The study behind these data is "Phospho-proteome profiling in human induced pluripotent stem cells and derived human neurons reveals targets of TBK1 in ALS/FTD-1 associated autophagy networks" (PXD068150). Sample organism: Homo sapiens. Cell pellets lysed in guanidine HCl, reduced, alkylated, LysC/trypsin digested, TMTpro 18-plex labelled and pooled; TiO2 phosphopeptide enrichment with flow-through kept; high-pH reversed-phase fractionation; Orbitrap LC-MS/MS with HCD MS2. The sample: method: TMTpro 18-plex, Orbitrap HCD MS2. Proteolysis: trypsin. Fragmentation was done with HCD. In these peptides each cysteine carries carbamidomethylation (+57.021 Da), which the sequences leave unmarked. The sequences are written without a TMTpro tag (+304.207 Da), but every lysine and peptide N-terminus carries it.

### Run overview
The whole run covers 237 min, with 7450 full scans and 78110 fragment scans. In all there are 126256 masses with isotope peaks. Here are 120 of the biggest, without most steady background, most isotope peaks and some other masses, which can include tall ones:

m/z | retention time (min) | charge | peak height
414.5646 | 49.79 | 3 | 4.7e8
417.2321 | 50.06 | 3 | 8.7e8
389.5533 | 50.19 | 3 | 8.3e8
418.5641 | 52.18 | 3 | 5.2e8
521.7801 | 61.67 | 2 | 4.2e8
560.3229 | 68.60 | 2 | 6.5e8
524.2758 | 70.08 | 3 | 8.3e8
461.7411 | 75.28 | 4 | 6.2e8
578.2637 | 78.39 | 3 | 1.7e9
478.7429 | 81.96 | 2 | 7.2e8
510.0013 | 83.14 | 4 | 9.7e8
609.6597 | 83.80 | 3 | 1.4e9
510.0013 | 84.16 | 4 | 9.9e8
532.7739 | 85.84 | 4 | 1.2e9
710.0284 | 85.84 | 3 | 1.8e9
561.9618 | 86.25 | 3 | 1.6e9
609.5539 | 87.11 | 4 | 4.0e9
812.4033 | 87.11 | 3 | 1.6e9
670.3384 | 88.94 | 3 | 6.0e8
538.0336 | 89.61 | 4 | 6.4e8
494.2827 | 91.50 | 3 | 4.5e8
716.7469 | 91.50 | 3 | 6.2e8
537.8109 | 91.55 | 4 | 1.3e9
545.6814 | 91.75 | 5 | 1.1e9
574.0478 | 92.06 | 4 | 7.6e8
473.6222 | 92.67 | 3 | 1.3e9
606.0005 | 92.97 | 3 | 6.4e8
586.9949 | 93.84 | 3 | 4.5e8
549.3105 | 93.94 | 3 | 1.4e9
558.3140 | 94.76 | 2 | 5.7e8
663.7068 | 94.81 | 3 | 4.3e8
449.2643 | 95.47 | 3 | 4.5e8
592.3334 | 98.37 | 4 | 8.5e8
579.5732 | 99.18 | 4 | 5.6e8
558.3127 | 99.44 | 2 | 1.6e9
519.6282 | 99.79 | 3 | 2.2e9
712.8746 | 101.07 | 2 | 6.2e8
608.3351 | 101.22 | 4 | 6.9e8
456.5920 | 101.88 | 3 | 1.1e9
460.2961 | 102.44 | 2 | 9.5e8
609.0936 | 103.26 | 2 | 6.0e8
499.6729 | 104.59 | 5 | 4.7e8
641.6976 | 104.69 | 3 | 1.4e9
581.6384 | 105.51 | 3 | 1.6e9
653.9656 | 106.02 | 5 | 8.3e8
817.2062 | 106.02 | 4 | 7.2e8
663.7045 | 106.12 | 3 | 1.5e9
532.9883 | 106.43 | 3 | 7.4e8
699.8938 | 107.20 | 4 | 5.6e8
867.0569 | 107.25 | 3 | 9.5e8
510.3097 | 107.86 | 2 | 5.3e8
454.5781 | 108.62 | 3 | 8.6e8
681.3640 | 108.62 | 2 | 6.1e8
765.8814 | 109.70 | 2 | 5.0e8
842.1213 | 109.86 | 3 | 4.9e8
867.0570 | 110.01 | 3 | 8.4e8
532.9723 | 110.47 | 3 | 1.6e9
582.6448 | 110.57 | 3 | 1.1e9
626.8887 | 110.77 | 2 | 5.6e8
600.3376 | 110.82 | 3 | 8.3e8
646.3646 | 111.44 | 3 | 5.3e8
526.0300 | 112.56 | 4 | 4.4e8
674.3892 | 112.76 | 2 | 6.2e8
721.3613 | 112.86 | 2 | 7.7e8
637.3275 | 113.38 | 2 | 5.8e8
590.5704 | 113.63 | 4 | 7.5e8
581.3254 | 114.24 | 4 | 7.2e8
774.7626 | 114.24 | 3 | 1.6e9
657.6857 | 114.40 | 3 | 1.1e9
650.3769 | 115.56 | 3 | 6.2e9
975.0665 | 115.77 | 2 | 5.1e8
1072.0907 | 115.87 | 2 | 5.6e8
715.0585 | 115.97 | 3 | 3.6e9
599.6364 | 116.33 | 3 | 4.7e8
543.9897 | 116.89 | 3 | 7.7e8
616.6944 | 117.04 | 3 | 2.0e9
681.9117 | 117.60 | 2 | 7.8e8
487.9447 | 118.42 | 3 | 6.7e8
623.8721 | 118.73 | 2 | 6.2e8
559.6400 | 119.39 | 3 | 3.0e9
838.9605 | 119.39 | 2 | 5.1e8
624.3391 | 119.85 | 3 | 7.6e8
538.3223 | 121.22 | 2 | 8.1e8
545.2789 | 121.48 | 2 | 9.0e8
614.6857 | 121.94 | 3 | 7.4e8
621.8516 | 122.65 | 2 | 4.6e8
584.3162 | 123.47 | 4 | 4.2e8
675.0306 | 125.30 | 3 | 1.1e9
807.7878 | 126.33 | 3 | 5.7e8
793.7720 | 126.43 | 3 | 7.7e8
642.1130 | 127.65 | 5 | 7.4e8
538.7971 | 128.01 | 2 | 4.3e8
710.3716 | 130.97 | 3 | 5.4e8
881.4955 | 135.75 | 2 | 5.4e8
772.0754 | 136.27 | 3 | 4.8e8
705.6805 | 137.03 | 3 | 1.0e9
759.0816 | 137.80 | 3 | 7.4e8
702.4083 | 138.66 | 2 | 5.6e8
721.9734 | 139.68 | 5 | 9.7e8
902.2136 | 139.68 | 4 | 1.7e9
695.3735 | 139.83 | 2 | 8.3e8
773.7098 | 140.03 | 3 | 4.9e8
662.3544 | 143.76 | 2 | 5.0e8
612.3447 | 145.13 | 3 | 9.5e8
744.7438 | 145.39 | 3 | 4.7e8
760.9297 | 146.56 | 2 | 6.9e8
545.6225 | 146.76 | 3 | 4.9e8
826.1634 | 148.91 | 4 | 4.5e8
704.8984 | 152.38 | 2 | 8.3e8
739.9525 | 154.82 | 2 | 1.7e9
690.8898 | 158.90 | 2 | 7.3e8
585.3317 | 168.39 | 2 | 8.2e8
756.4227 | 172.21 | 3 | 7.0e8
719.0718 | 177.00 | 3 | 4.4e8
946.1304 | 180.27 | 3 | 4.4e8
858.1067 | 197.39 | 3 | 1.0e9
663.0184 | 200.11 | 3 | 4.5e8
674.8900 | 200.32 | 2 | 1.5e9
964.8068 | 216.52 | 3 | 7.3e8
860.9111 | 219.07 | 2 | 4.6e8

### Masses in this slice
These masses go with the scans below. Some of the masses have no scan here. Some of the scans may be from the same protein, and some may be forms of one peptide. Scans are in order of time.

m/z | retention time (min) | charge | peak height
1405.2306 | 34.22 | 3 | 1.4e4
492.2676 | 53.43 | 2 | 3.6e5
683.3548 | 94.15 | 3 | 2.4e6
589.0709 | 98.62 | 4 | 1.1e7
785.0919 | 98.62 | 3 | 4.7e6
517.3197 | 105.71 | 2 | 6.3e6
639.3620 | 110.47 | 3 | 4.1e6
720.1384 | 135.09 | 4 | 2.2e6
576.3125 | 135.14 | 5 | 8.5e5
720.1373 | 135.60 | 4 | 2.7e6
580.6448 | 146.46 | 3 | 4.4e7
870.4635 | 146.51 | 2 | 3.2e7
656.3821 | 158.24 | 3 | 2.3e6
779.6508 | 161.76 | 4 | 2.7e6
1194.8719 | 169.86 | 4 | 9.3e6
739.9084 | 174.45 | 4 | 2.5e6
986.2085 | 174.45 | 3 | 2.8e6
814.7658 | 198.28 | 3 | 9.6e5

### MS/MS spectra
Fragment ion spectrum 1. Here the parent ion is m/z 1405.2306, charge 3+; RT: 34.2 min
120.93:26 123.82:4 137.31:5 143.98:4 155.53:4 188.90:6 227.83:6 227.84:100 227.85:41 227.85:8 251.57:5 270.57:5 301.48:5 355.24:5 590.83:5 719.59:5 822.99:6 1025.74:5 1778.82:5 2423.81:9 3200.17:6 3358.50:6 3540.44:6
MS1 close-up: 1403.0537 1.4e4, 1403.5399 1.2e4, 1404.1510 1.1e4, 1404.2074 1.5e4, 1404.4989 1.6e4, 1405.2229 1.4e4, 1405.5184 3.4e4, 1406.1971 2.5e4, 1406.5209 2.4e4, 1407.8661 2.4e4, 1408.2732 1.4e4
Possible sequences: none found

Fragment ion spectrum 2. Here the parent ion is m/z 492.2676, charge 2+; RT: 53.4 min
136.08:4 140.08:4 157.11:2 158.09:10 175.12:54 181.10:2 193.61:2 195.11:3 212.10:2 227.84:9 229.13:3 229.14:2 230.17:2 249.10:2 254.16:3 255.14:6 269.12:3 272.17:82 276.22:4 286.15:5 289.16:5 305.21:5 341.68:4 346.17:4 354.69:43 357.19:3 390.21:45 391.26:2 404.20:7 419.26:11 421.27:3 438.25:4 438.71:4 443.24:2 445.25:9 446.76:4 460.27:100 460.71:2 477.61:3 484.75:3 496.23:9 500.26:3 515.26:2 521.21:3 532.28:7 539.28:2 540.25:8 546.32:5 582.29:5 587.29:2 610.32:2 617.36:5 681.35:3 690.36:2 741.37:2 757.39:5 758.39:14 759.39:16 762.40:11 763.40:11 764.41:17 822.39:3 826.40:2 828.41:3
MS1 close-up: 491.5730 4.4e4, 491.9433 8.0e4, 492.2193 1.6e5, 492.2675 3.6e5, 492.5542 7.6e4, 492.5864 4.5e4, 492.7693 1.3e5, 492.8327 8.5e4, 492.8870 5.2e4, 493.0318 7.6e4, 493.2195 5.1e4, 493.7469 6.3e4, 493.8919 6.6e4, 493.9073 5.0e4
Possible sequences: {"M[Oxidation]SAAGAR": "strong"}
From: Mitochondrial pyruvate carrier 2 (MPC2, O95563)
Explained peaks:
157.11,y1-H2O
158.09,y1-NH3
175.12,y1
229.13,y2-NH3
286.15,y3-NH3
305.21,cleaved tag
357.19,y4-NH3
445.25,y5
460.27,parent-CH4SO 2+
515.26,y6-NH3
532.28,y6
539.28,b2
546.32,b3-CH4SO
610.32,b3
617.36,b4-CH4SO
681.35,b4

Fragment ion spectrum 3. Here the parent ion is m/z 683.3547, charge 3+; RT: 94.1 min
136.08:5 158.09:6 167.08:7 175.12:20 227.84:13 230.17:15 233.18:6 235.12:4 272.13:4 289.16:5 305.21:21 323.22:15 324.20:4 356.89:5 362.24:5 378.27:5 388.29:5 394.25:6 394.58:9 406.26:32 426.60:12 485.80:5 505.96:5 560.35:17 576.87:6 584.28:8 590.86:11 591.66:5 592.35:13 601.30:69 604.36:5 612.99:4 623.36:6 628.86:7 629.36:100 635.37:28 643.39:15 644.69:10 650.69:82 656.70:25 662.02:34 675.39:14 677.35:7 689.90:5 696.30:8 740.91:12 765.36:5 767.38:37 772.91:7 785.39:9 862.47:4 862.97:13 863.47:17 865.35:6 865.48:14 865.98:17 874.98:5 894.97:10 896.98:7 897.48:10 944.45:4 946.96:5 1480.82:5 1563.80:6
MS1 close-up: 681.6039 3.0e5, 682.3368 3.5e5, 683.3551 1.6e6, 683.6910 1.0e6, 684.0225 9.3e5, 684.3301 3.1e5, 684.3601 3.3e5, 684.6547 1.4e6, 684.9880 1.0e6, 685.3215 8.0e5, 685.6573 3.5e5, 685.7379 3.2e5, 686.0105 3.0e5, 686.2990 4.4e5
Possible sequences: {"TPTM[Oxidation]KPS[Phospho]PSQNR": "very strong"}
From: Striated muscle preferentially expressed protein kinase (SPEG, Q15772)
Explained peaks:
158.09,y1-NH3
175.12,y1
272.13,y2-NH3
289.16,y2
305.21,cleaved tag
378.27,a1
406.26,b1
584.28,y5-NH3
592.35,b5 2+
601.30,y5
604.36,b3
650.69,parent-H3PO4 3+
662.02,parent-CH4SO 3+
675.39,b7-H3PO4 2+
677.35,parent-H2O 3+
767.38,y7-H3PO4
772.91,b8 2+
865.35,y7

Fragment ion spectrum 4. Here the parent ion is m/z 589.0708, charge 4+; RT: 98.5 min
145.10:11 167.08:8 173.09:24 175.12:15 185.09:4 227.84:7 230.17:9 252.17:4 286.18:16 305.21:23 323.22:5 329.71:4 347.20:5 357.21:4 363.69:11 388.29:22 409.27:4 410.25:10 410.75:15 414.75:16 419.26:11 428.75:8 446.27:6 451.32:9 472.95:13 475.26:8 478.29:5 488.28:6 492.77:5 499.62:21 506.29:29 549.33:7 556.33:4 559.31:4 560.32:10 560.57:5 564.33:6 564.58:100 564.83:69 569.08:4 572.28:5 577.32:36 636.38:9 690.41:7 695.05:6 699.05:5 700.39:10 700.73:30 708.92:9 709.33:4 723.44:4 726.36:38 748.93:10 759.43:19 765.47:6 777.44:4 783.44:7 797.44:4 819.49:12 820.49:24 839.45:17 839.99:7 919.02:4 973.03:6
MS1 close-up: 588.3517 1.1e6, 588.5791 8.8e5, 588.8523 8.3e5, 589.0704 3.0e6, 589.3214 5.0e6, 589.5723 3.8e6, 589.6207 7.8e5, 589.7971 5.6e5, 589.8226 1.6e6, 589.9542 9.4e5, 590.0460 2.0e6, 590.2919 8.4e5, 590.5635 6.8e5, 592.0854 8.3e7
Possible sequences: {"NSAIS[Phospho]PQKIHNQTAR": "very strong"}
From: Zinc finger protein 644 (ZNF644, Q9H582)
Explained peaks:
145.10,TA-CO internal
173.09,TA internal
175.12,y1
305.21,cleaved tag
347.20,y3
363.69,y6 2+
419.26,b1
475.26,y4
478.29,a2
488.28,b2-H2O
499.62,y10 3+
506.29,b2
549.33,a3
559.31,b3-H2O
564.58,parent-H3PO4 4+
564.83,parent-H3PO4 4+ isotope
572.28,y5-NH3
577.32,b3
636.38,y8 2+
690.41,b4
708.92,b8-H3PO4 2+
709.33,y6-NH3
726.36,y6
748.93,y10 2+
759.43,b5-H3PO4
765.47,b9-H3PO4 2+
783.44,y11-H3PO4 2+
839.45,y7
839.99,y12-H3PO4 2+
919.02,y14-H3PO4 2+

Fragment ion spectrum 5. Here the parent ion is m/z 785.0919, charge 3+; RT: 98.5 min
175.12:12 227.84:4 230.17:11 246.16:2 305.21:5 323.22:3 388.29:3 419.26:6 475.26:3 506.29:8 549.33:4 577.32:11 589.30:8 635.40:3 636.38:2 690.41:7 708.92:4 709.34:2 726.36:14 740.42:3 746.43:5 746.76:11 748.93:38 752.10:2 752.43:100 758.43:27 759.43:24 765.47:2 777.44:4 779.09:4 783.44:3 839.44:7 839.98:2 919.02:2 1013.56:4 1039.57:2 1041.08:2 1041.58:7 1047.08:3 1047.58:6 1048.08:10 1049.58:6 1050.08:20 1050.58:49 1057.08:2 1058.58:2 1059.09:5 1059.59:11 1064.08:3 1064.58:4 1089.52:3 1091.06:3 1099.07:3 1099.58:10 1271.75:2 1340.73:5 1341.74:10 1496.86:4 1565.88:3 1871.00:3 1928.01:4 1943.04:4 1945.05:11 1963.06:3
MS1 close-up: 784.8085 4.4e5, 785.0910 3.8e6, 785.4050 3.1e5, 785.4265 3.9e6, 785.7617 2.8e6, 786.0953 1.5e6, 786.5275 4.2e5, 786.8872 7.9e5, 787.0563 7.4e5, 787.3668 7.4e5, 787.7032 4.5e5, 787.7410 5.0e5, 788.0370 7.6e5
The same neutral mass as scan 4, in a different charge state and at about the same time. Recurring here: scan 4's b3, b4, y1, y4, y6, y7, y8 2+ and y10 2+.
Possible sequences: {"NSAIS[Phospho]PQKIHNQTAR": "very strong"}
From: Zinc finger protein 644 (ZNF644, Q9H582)
Explained peaks:
175.12,y1
246.16,y2
305.21,cleaved tag
419.26,b1
475.26,y4
506.29,b2
549.33,a3
577.32,b3
589.30,y5
636.38,y8 2+
690.41,b4
708.92,b8-H3PO4 2+
709.34,y6-NH3
726.36,y6
740.42,y10-NH3 2+
748.93,y10 2+
752.43,parent-H3PO4 3+
759.43,b5-H3PO4
765.47,b9-H3PO4 2+
779.09,parent-H2O 3+
783.44,y11-H3PO4 2+
839.44,y7
839.98,y12-H3PO4 2+
919.02,y14-H3PO4 2+
1271.75,y8
1496.86,y10
1565.88,y11-H3PO4

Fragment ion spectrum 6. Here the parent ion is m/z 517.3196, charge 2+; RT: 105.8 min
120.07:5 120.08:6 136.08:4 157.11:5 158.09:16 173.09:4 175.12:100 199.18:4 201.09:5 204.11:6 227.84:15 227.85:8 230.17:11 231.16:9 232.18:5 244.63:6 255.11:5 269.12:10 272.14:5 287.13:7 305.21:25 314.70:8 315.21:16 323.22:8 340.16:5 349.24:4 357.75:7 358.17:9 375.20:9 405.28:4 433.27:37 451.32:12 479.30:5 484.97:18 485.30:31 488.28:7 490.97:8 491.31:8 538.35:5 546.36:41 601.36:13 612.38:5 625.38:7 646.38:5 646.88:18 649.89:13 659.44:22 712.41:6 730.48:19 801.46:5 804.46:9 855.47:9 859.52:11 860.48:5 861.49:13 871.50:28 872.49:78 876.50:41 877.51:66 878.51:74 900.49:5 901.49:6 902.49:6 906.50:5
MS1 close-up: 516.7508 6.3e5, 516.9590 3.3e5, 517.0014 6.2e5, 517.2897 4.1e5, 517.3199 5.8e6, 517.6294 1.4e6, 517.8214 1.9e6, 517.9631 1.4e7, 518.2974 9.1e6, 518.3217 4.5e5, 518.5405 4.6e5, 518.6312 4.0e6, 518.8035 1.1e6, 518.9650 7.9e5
Possible sequences: {"GALLEAR": "weak", "GALLAER": "very weak"}
The peaks leave doubt about the order of one residue pair.
From: Striated muscle preferentially expressed protein kinase (SPEG, Q15772), if the peptide is right
Explained peaks (top candidate):
157.11,y1-H2O
158.09,y1-NH3
175.12,y1
305.21,cleaved tag
358.17,y3-NH3
375.20,y3
405.28,a2
433.27,b2
488.28,y4
546.36,b3
601.36,y5
659.44,b4
859.52,b6

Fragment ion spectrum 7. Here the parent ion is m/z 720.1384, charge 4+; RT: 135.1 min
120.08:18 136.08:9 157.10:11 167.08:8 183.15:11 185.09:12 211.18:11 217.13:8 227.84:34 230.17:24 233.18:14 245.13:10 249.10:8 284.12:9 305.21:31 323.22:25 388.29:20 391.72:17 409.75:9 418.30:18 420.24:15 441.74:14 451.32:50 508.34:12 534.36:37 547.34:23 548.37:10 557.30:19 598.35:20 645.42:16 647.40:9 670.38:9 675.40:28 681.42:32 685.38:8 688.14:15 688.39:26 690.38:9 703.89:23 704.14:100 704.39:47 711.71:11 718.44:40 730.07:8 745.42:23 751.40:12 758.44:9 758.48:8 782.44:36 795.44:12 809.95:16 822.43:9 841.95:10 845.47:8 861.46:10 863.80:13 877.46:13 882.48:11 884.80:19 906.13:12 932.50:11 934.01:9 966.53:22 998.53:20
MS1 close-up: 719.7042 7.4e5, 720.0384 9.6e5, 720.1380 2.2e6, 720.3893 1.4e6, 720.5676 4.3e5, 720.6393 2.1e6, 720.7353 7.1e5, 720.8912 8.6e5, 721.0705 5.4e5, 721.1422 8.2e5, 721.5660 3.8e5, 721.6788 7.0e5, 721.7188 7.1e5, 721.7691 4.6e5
Possible sequences: {"LEQM[Oxidation]PSKEDAIEHFM[Oxidation]K": "very strong"}
From: Poly [ADP-ribose] polymerase 1 (PARP1, P09874)
Explained peaks:
120.08,F immonium
305.21,cleaved tag
409.75,y4-CH4SO 2+
418.30,b1
441.74,y4 2+
451.32,y1
534.36,y2-CH4SO
547.34,b2
598.35,y2
647.40,a3
675.40,b3
681.42,y3-CH4SO
704.14,parent-CH4SO 4+
704.39,parent-CH4SO 4+ isotope
711.71,b13 3+
745.42,y3
758.44,b4-CH4SO
822.43,b4
841.95,b9 2+
861.46,PSKED internal
877.46,b10 2+
882.48,y4
932.50,PSKEDA internal
934.01,b11 2+
998.53,b12 2+

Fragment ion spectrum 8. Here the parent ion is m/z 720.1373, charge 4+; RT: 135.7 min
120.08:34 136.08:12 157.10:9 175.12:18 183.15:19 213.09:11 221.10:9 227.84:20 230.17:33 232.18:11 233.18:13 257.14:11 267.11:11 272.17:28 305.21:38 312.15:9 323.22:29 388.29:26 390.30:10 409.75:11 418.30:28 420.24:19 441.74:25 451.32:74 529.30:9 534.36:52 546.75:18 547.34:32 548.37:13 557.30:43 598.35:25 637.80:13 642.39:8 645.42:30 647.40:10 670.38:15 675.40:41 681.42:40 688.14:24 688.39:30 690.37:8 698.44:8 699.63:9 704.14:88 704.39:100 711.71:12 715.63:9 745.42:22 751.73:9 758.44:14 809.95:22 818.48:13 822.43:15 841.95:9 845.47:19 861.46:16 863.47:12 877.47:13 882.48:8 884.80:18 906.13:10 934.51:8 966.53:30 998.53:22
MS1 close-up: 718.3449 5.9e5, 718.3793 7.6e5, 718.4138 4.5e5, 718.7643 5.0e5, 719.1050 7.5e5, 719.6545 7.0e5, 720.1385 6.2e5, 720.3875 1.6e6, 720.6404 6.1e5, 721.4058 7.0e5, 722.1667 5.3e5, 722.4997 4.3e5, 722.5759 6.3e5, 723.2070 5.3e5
The same precursor as scan 7. Recurring here: that scan's b10 2+, b12 2+, b13 3+, y1, y2, y3, y4 and y4 2+.
Possible sequences: {"LEQM[Oxidation]PSKEDAIEHFM[Oxidation]K": "very strong"}
From: Poly [ADP-ribose] polymerase 1 (PARP1, P09874)
Explained peaks:
120.08,F immonium
305.21,cleaved tag
390.30,a1
409.75,y4-CH4SO 2+
418.30,b1
441.74,y4 2+
451.32,y1
534.36,y2-CH4SO
547.34,b2
598.35,y2
647.40,a3
675.40,b3
681.42,y3-CH4SO
704.14,parent-CH4SO 4+
704.39,parent-CH4SO 4+ isotope
711.71,b13 3+
715.63,parent-H2O 4+
745.42,y3
758.44,b4-CH4SO
818.48,y4-CH4SO
822.43,b4
841.95,b9 2+
861.46,PSKED internal
877.47,b10 2+
882.48,y4
998.53,b12 2+

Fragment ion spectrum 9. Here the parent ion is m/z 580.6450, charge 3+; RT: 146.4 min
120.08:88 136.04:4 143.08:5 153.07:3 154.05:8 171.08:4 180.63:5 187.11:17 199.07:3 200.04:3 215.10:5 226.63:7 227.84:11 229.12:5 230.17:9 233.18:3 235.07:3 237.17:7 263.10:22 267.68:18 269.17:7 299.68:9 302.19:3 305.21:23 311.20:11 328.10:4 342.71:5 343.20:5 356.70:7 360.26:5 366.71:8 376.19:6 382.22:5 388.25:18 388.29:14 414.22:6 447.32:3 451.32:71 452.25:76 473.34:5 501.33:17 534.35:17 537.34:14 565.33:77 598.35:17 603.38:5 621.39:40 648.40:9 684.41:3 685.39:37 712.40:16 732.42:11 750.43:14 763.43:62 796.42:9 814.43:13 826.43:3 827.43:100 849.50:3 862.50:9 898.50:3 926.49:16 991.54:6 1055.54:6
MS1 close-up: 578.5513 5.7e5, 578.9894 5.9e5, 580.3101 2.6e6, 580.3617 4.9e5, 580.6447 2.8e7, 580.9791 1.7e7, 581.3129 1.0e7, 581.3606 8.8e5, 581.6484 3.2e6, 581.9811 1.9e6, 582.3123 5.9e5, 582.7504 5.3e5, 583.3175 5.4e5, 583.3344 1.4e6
Possible sequences: {"M[Oxidation]IFDVESM[Oxidation]K": "very strong"}
From: Poly [ADP-ribose] polymerase 1 (PARP1, P09874)
Explained peaks:
120.08,F immonium
187.11,DV-CO internal
215.10,DV internal
229.12,VE internal
235.07,SM[Oxidation] internal
263.10,FD internal
267.68,y2-CH4SO 2+
299.68,y2 2+
305.21,cleaved tag
311.20,y3-CH4SO 2+
343.20,y3 2+
376.19,IFD internal
451.32,y1
452.25,b1
501.33,b2-CH4SO
534.35,y2-CH4SO
537.34,a2
565.33,b2
598.35,y2
621.39,y3-CH4SO
648.40,b3-CH4SO
684.41,a3
685.39,y3
712.40,b3
750.43,y4-CH4SO
763.43,b4-CH4SO
796.42,y4-H2O
814.43,y4
827.43,b4
849.50,y5-CH4SO
862.50,b5-CH4SO
898.50,a5
926.49,b5
991.54,b6-CH4SO
1055.54,b6

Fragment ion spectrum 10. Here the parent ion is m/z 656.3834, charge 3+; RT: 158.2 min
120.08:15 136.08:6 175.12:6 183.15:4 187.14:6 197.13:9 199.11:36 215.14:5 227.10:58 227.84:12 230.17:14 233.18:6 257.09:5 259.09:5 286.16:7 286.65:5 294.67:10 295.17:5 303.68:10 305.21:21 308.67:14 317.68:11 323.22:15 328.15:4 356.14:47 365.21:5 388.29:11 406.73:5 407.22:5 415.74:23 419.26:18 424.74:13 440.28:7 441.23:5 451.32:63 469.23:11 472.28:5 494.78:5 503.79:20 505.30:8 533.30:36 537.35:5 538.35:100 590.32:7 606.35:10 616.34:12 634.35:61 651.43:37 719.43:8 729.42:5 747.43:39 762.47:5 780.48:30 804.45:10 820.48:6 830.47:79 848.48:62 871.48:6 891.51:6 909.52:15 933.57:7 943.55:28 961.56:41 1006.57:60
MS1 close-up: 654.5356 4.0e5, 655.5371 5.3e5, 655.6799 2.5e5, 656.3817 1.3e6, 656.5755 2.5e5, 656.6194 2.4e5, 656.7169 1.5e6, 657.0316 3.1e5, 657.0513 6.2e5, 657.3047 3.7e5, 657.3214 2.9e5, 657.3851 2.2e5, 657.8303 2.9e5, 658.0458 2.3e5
Possible sequences: {"NNTLTLPEELSK": "very strong"}
From: Zinc finger protein 644 (ZNF644, Q9H582)
Explained peaks:
187.14,TL-CO internal
197.13,TL-H2O internal
199.11,PE-CO internal
215.14,TL internal
227.10,PE internal
259.09,EE internal
305.21,cleaved tag
356.14,PEE internal
419.26,b1
441.23,TLPE internal
451.32,y1
469.23,LPEE internal
494.78,y6-H2O 2+
503.79,y6 2+
505.30,a2
533.30,b2
538.35,y2
606.35,a3
616.34,b3-H2O
634.35,b3
651.43,y3
719.43,a4
729.42,b4-H2O
747.43,b4
762.47,y4-H2O
780.48,y4
820.48,a5
830.47,b5-H2O
848.48,b5
891.51,y5-H2O
909.52,y5
933.57,a6
943.55,b6-H2O
961.56,b6
1006.57,y6

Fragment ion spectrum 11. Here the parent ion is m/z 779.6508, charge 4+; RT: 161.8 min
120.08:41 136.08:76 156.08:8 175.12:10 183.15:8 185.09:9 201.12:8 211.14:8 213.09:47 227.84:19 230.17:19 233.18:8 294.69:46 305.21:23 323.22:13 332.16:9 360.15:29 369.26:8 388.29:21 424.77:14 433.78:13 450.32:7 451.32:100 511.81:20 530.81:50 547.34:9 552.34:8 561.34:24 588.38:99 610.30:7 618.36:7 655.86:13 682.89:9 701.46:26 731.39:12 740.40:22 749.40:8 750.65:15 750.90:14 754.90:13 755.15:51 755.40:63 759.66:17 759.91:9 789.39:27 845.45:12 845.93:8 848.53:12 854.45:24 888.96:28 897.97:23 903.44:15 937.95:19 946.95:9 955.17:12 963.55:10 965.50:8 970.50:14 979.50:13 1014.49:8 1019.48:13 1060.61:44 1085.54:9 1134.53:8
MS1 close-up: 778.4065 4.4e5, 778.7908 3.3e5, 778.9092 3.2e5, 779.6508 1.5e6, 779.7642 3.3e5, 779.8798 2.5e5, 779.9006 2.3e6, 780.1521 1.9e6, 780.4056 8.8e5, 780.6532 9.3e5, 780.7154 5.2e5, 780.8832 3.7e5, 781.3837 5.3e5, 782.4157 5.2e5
Possible sequences: {"KESS[Phospho]VGGEDLDSYPDFLHK": "moderate", "KES[Phospho]SVGGEDLDSYPDFLHK": "very weak"}
The site of the modification is ambiguous.
From: Zinc finger protein 644 (ZNF644, Q9H582)
Explained peaks (top candidate):
120.08,F immonium
136.08,Y immonium
185.09,PD-CO internal
213.09,PD internal
294.69,y2 2+
305.21,cleaved tag
360.15,PDF internal
369.26,b1 2+
424.77,y4 2+
433.78,b2 2+
451.32,y1
511.81,b4-H3PO4 2+
530.81,y6 2+
561.34,b5-H3PO4 2+
588.38,y2
610.30,PDFLH internal
618.36,b7-H3PO4 2+
655.86,y8 2+
682.89,b8-H3PO4 2+
701.46,y3
740.40,b9-H3PO4 2+
755.15,parent-H3PO4 4+
755.40,parent-H3PO4 4+ isotope
789.39,b9 2+
845.93,b10 2+
848.53,y4
854.45,b11-H3PO4 2+
897.97,b12-H3PO4 2+
903.44,b11 2+
937.95,b12-H2O 2+
946.95,b12 2+
963.55,y5
979.50,b13-H3PO4 2+
1019.48,b13-H2O 2+
1060.61,y6
1085.54,b15-H3PO4 2+
1134.53,b15 2+

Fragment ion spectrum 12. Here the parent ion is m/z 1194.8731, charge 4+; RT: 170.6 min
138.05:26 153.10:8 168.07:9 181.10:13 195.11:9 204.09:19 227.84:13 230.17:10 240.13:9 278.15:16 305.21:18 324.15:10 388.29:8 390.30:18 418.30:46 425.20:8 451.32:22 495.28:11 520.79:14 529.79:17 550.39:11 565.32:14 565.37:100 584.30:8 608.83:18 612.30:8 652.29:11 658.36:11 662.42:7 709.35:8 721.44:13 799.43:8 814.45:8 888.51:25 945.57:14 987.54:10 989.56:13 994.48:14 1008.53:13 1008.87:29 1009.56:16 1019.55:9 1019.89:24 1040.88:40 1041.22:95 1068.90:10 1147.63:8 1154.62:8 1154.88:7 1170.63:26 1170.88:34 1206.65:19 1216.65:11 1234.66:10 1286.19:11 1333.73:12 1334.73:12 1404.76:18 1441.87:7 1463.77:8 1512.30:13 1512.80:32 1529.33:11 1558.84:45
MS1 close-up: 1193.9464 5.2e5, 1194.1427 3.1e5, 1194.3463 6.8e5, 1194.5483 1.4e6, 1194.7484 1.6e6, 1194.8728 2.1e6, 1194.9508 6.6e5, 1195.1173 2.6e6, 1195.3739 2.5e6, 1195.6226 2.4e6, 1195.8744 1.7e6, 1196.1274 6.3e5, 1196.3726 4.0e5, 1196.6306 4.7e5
Possible sequences: {"IFPPETSASVAAT[Phospho]PPPSTASAPAAVNSSASADKPLSNM[Oxidation]K": "moderate", "IFPPETS[Phospho]ASVAATPPPSTASAPAAVNSSASADKPLSNM[Oxidation]K": "very weak"}
The site of the modification is ambiguous.
From: Poly [ADP-ribose] polymerase 1 (PARP1, P09874)
Explained peaks (top candidate):
195.11,PP internal
240.13,APA internal
305.21,cleaved tag
324.15,PPE internal
390.30,a1
418.30,b1
425.20,PPET internal
451.32,y1
565.37,b2
662.42,b3
721.44,y7 2+
799.43,y4
888.51,b5
945.57,y6-CH4SO
989.56,b6
1008.53,y25 3+
1008.87,y25 3+ isotope
1009.56,y6
1040.88,y26 3+
1041.22,y26 3+ isotope
1147.63,b8
1206.65,y18 2+
1216.65,b9-H2O
1234.66,b9
1333.73,b10
1334.73,b10 isotope
1404.76,b11
1441.87,y7
1463.77,y24 2+
1512.30,y25 2+
1512.80,y25 2+ isotope
1558.84,b13-H3PO4

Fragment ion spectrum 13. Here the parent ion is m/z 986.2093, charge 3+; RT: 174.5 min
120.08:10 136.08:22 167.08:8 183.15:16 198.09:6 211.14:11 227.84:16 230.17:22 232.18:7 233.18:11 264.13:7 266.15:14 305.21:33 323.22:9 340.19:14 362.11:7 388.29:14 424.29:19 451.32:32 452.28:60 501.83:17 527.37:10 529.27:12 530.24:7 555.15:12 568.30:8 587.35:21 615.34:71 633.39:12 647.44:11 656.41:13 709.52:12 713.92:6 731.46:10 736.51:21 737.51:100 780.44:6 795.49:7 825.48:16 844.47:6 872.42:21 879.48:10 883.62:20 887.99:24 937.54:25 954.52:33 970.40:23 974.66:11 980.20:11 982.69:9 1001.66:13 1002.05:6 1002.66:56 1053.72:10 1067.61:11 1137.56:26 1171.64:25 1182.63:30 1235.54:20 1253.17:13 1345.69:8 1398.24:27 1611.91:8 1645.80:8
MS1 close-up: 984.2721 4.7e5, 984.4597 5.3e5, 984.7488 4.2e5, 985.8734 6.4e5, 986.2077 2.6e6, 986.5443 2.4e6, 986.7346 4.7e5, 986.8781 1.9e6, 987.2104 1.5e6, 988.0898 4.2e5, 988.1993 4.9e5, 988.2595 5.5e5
Possible sequences: {"FYPLEIDYGQDEEAVKK": "very strong"}
From: Poly [ADP-ribose] polymerase 1 (PARP1, P09874)
Explained peaks:
120.08,F immonium
136.08,Y immonium
183.15,PL-CO internal
211.14,PL internal
305.21,cleaved tag
340.19,PLE internal
424.29,a1
451.32,y1
452.28,b1
527.37,y4 2+
568.30,PLEID internal
587.35,a2
615.34,b2
656.41,y6 2+
713.92,y7 2+
825.48,b4
879.48,y10-NH3 2+
883.62,y2
887.99,y10 2+
954.52,b5
980.20,parent-H2O 3+
982.69,y3
1002.05,y12 2+
1053.72,y4
1067.61,b6
1171.64,y15 2+
1182.63,b7
1253.17,y16 2+
1345.69,b8
1611.91,y9
1645.80,b11

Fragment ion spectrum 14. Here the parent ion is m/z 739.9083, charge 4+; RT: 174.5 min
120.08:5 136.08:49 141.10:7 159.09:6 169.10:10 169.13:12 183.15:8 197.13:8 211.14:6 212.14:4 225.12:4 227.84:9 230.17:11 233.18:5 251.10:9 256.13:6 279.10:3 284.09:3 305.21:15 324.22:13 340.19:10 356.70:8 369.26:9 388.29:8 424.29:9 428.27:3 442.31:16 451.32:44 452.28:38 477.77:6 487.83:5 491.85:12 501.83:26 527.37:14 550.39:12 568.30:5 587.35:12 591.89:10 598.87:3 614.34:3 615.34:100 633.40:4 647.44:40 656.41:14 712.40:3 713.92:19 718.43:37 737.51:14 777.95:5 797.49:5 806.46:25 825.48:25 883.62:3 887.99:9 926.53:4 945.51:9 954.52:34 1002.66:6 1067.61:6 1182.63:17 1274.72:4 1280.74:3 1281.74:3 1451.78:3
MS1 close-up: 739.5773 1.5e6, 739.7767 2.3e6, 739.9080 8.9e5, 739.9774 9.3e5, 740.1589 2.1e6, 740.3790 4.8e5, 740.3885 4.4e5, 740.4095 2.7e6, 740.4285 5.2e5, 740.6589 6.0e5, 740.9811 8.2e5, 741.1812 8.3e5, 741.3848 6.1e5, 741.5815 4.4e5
The same neutral mass as scan 13, at another charge and at about the same time. Shared peaks include scan 13's b6, b7, y1, y2, y4 2+, y6 2+, y7 2+ and y10 2+.
Possible sequences: {"FYPLEIDYGQDEEAVKK": "very strong"}
From: Poly [ADP-ribose] polymerase 1 (PARP1, P09874)
Explained peaks:
120.08,F immonium
136.08,Y immonium
183.15,PL-CO internal
211.14,PL internal
251.10,DY-CO internal
279.10,DY internal
305.21,cleaved tag
340.19,PLE internal
424.29,a1
442.31,y2 2+
451.32,y1
452.28,b1
491.85,y3 2+
527.37,y4 2+
568.30,PLEID internal
587.35,a2
591.89,y5 2+
615.34,b2
656.41,y6 2+
712.40,b3
713.92,y7 2+
777.95,y8 2+
797.49,a4
806.46,y9 2+
825.48,b4
883.62,y2
887.99,y10 2+
926.53,a5
945.51,y11 2+
954.52,b5
1067.61,b6
1182.63,b7

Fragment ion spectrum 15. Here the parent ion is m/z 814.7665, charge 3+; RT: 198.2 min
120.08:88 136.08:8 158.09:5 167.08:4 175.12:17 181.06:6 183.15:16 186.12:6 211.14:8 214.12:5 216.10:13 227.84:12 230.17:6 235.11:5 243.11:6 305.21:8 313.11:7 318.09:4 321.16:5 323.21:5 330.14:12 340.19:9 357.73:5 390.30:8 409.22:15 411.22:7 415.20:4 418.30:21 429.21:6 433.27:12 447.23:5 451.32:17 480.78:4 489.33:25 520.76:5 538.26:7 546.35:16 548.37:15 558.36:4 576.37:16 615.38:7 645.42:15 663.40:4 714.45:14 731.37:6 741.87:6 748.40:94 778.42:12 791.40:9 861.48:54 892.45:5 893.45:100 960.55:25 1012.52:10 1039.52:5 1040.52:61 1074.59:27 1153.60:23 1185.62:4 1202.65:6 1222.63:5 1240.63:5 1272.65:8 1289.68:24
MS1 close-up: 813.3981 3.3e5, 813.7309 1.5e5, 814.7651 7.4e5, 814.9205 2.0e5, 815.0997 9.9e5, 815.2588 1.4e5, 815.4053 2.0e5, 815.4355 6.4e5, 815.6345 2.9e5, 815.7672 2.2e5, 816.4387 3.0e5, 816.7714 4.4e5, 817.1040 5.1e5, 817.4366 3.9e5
Possible sequences: {"LASSDDFISQNVIPLEAYR": "very strong"}
From: Zinc finger protein 644 (ZNF644, Q9H582)
Explained peaks:
120.08,F immonium
136.08,Y immonium
158.09,y1-NH3
175.12,y1
183.15,IP-CO internal
186.12,NV-CO internal
211.14,IP internal
214.12,NV internal
216.10,SQ internal
235.11,AY internal
243.11,QN internal
305.21,cleaved tag
318.09,SDD internal
321.16,y2-NH3
330.14,SQN internal
340.19,PLE internal
390.30,a1
409.22,y3
411.22,PLEA internal
418.30,b1
429.21,SQNV internal
480.78,y8 2+
489.33,b2
538.26,y4
548.37,a3
558.36,b3-H2O
576.37,b3
663.40,b4
731.37,y6-NH3
748.40,y6
778.42,b5
861.48,y7
893.45,b6
960.55,y8
1012.52,a7
1040.52,b7
1074.59,y9
1153.60,b8
1185.62,y10-NH3
1202.65,y10
1222.63,b9-H2O
1240.63,b9
1272.65,y11-NH3
1289.68,y11

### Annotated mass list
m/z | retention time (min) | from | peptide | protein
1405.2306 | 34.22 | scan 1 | unlabelled | -
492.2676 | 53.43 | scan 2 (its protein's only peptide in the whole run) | M[Oxidation]SAAGAR | MPC2 (rests on one peptide)
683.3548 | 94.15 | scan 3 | TPTM[Oxidation]KPS[Phospho]PSQNR | SPEG
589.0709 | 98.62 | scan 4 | NSAIS[Phospho]PQKIHNQTAR | ZNF644
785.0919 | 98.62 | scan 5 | NSAIS[Phospho]PQKIHNQTAR | ZNF644
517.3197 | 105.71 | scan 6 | GALLEAR (only a guess) | SPEG, if the peptide is right
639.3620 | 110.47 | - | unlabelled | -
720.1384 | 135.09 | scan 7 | LEQM[Oxidation]PSKEDAIEHFM[Oxidation]K | PARP1
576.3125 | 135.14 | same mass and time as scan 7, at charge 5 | LEQM[Oxidation]PSKEDAIEHFM[Oxidation]K | PARP1
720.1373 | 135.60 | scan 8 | LEQM[Oxidation]PSKEDAIEHFM[Oxidation]K | PARP1
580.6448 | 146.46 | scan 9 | M[Oxidation]IFDVESM[Oxidation]K | PARP1
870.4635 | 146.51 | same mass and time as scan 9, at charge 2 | M[Oxidation]IFDVESM[Oxidation]K | PARP1
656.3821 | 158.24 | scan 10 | NNTLTLPEELSK | ZNF644
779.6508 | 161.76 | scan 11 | KESS[Phospho]VGGEDLDSYPDFLHK (site uncertain) | ZNF644
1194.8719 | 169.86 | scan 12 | IFPPETSASVAAT[Phospho]PPPSTASAPAAVNSSASADKPLSNM[Oxidation]K (site uncertain) | PARP1
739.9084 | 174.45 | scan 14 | FYPLEIDYGQDEEAVKK | PARP1
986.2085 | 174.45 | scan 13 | FYPLEIDYGQDEEAVKK | PARP1
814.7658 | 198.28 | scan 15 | LASSDDFISQNVIPLEAYR | ZNF644

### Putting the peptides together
- Scans 4, 5, 10, 11 and 15: 4 peptides of Zinc finger protein 644 (ZNF644, Q9H582). These scans cover residues 69-80, 817-835, 1111-1129 and 1185-1199 of its 1327 residues.
- Scans 7, 8, 9, 12, 13 and 14: 4 peptides of Poly [ADP-ribose] polymerase 1 (PARP1, P09874). These scans cover residues 356-394, 601-616, 638-654 and 675-683 of its 1014 residues.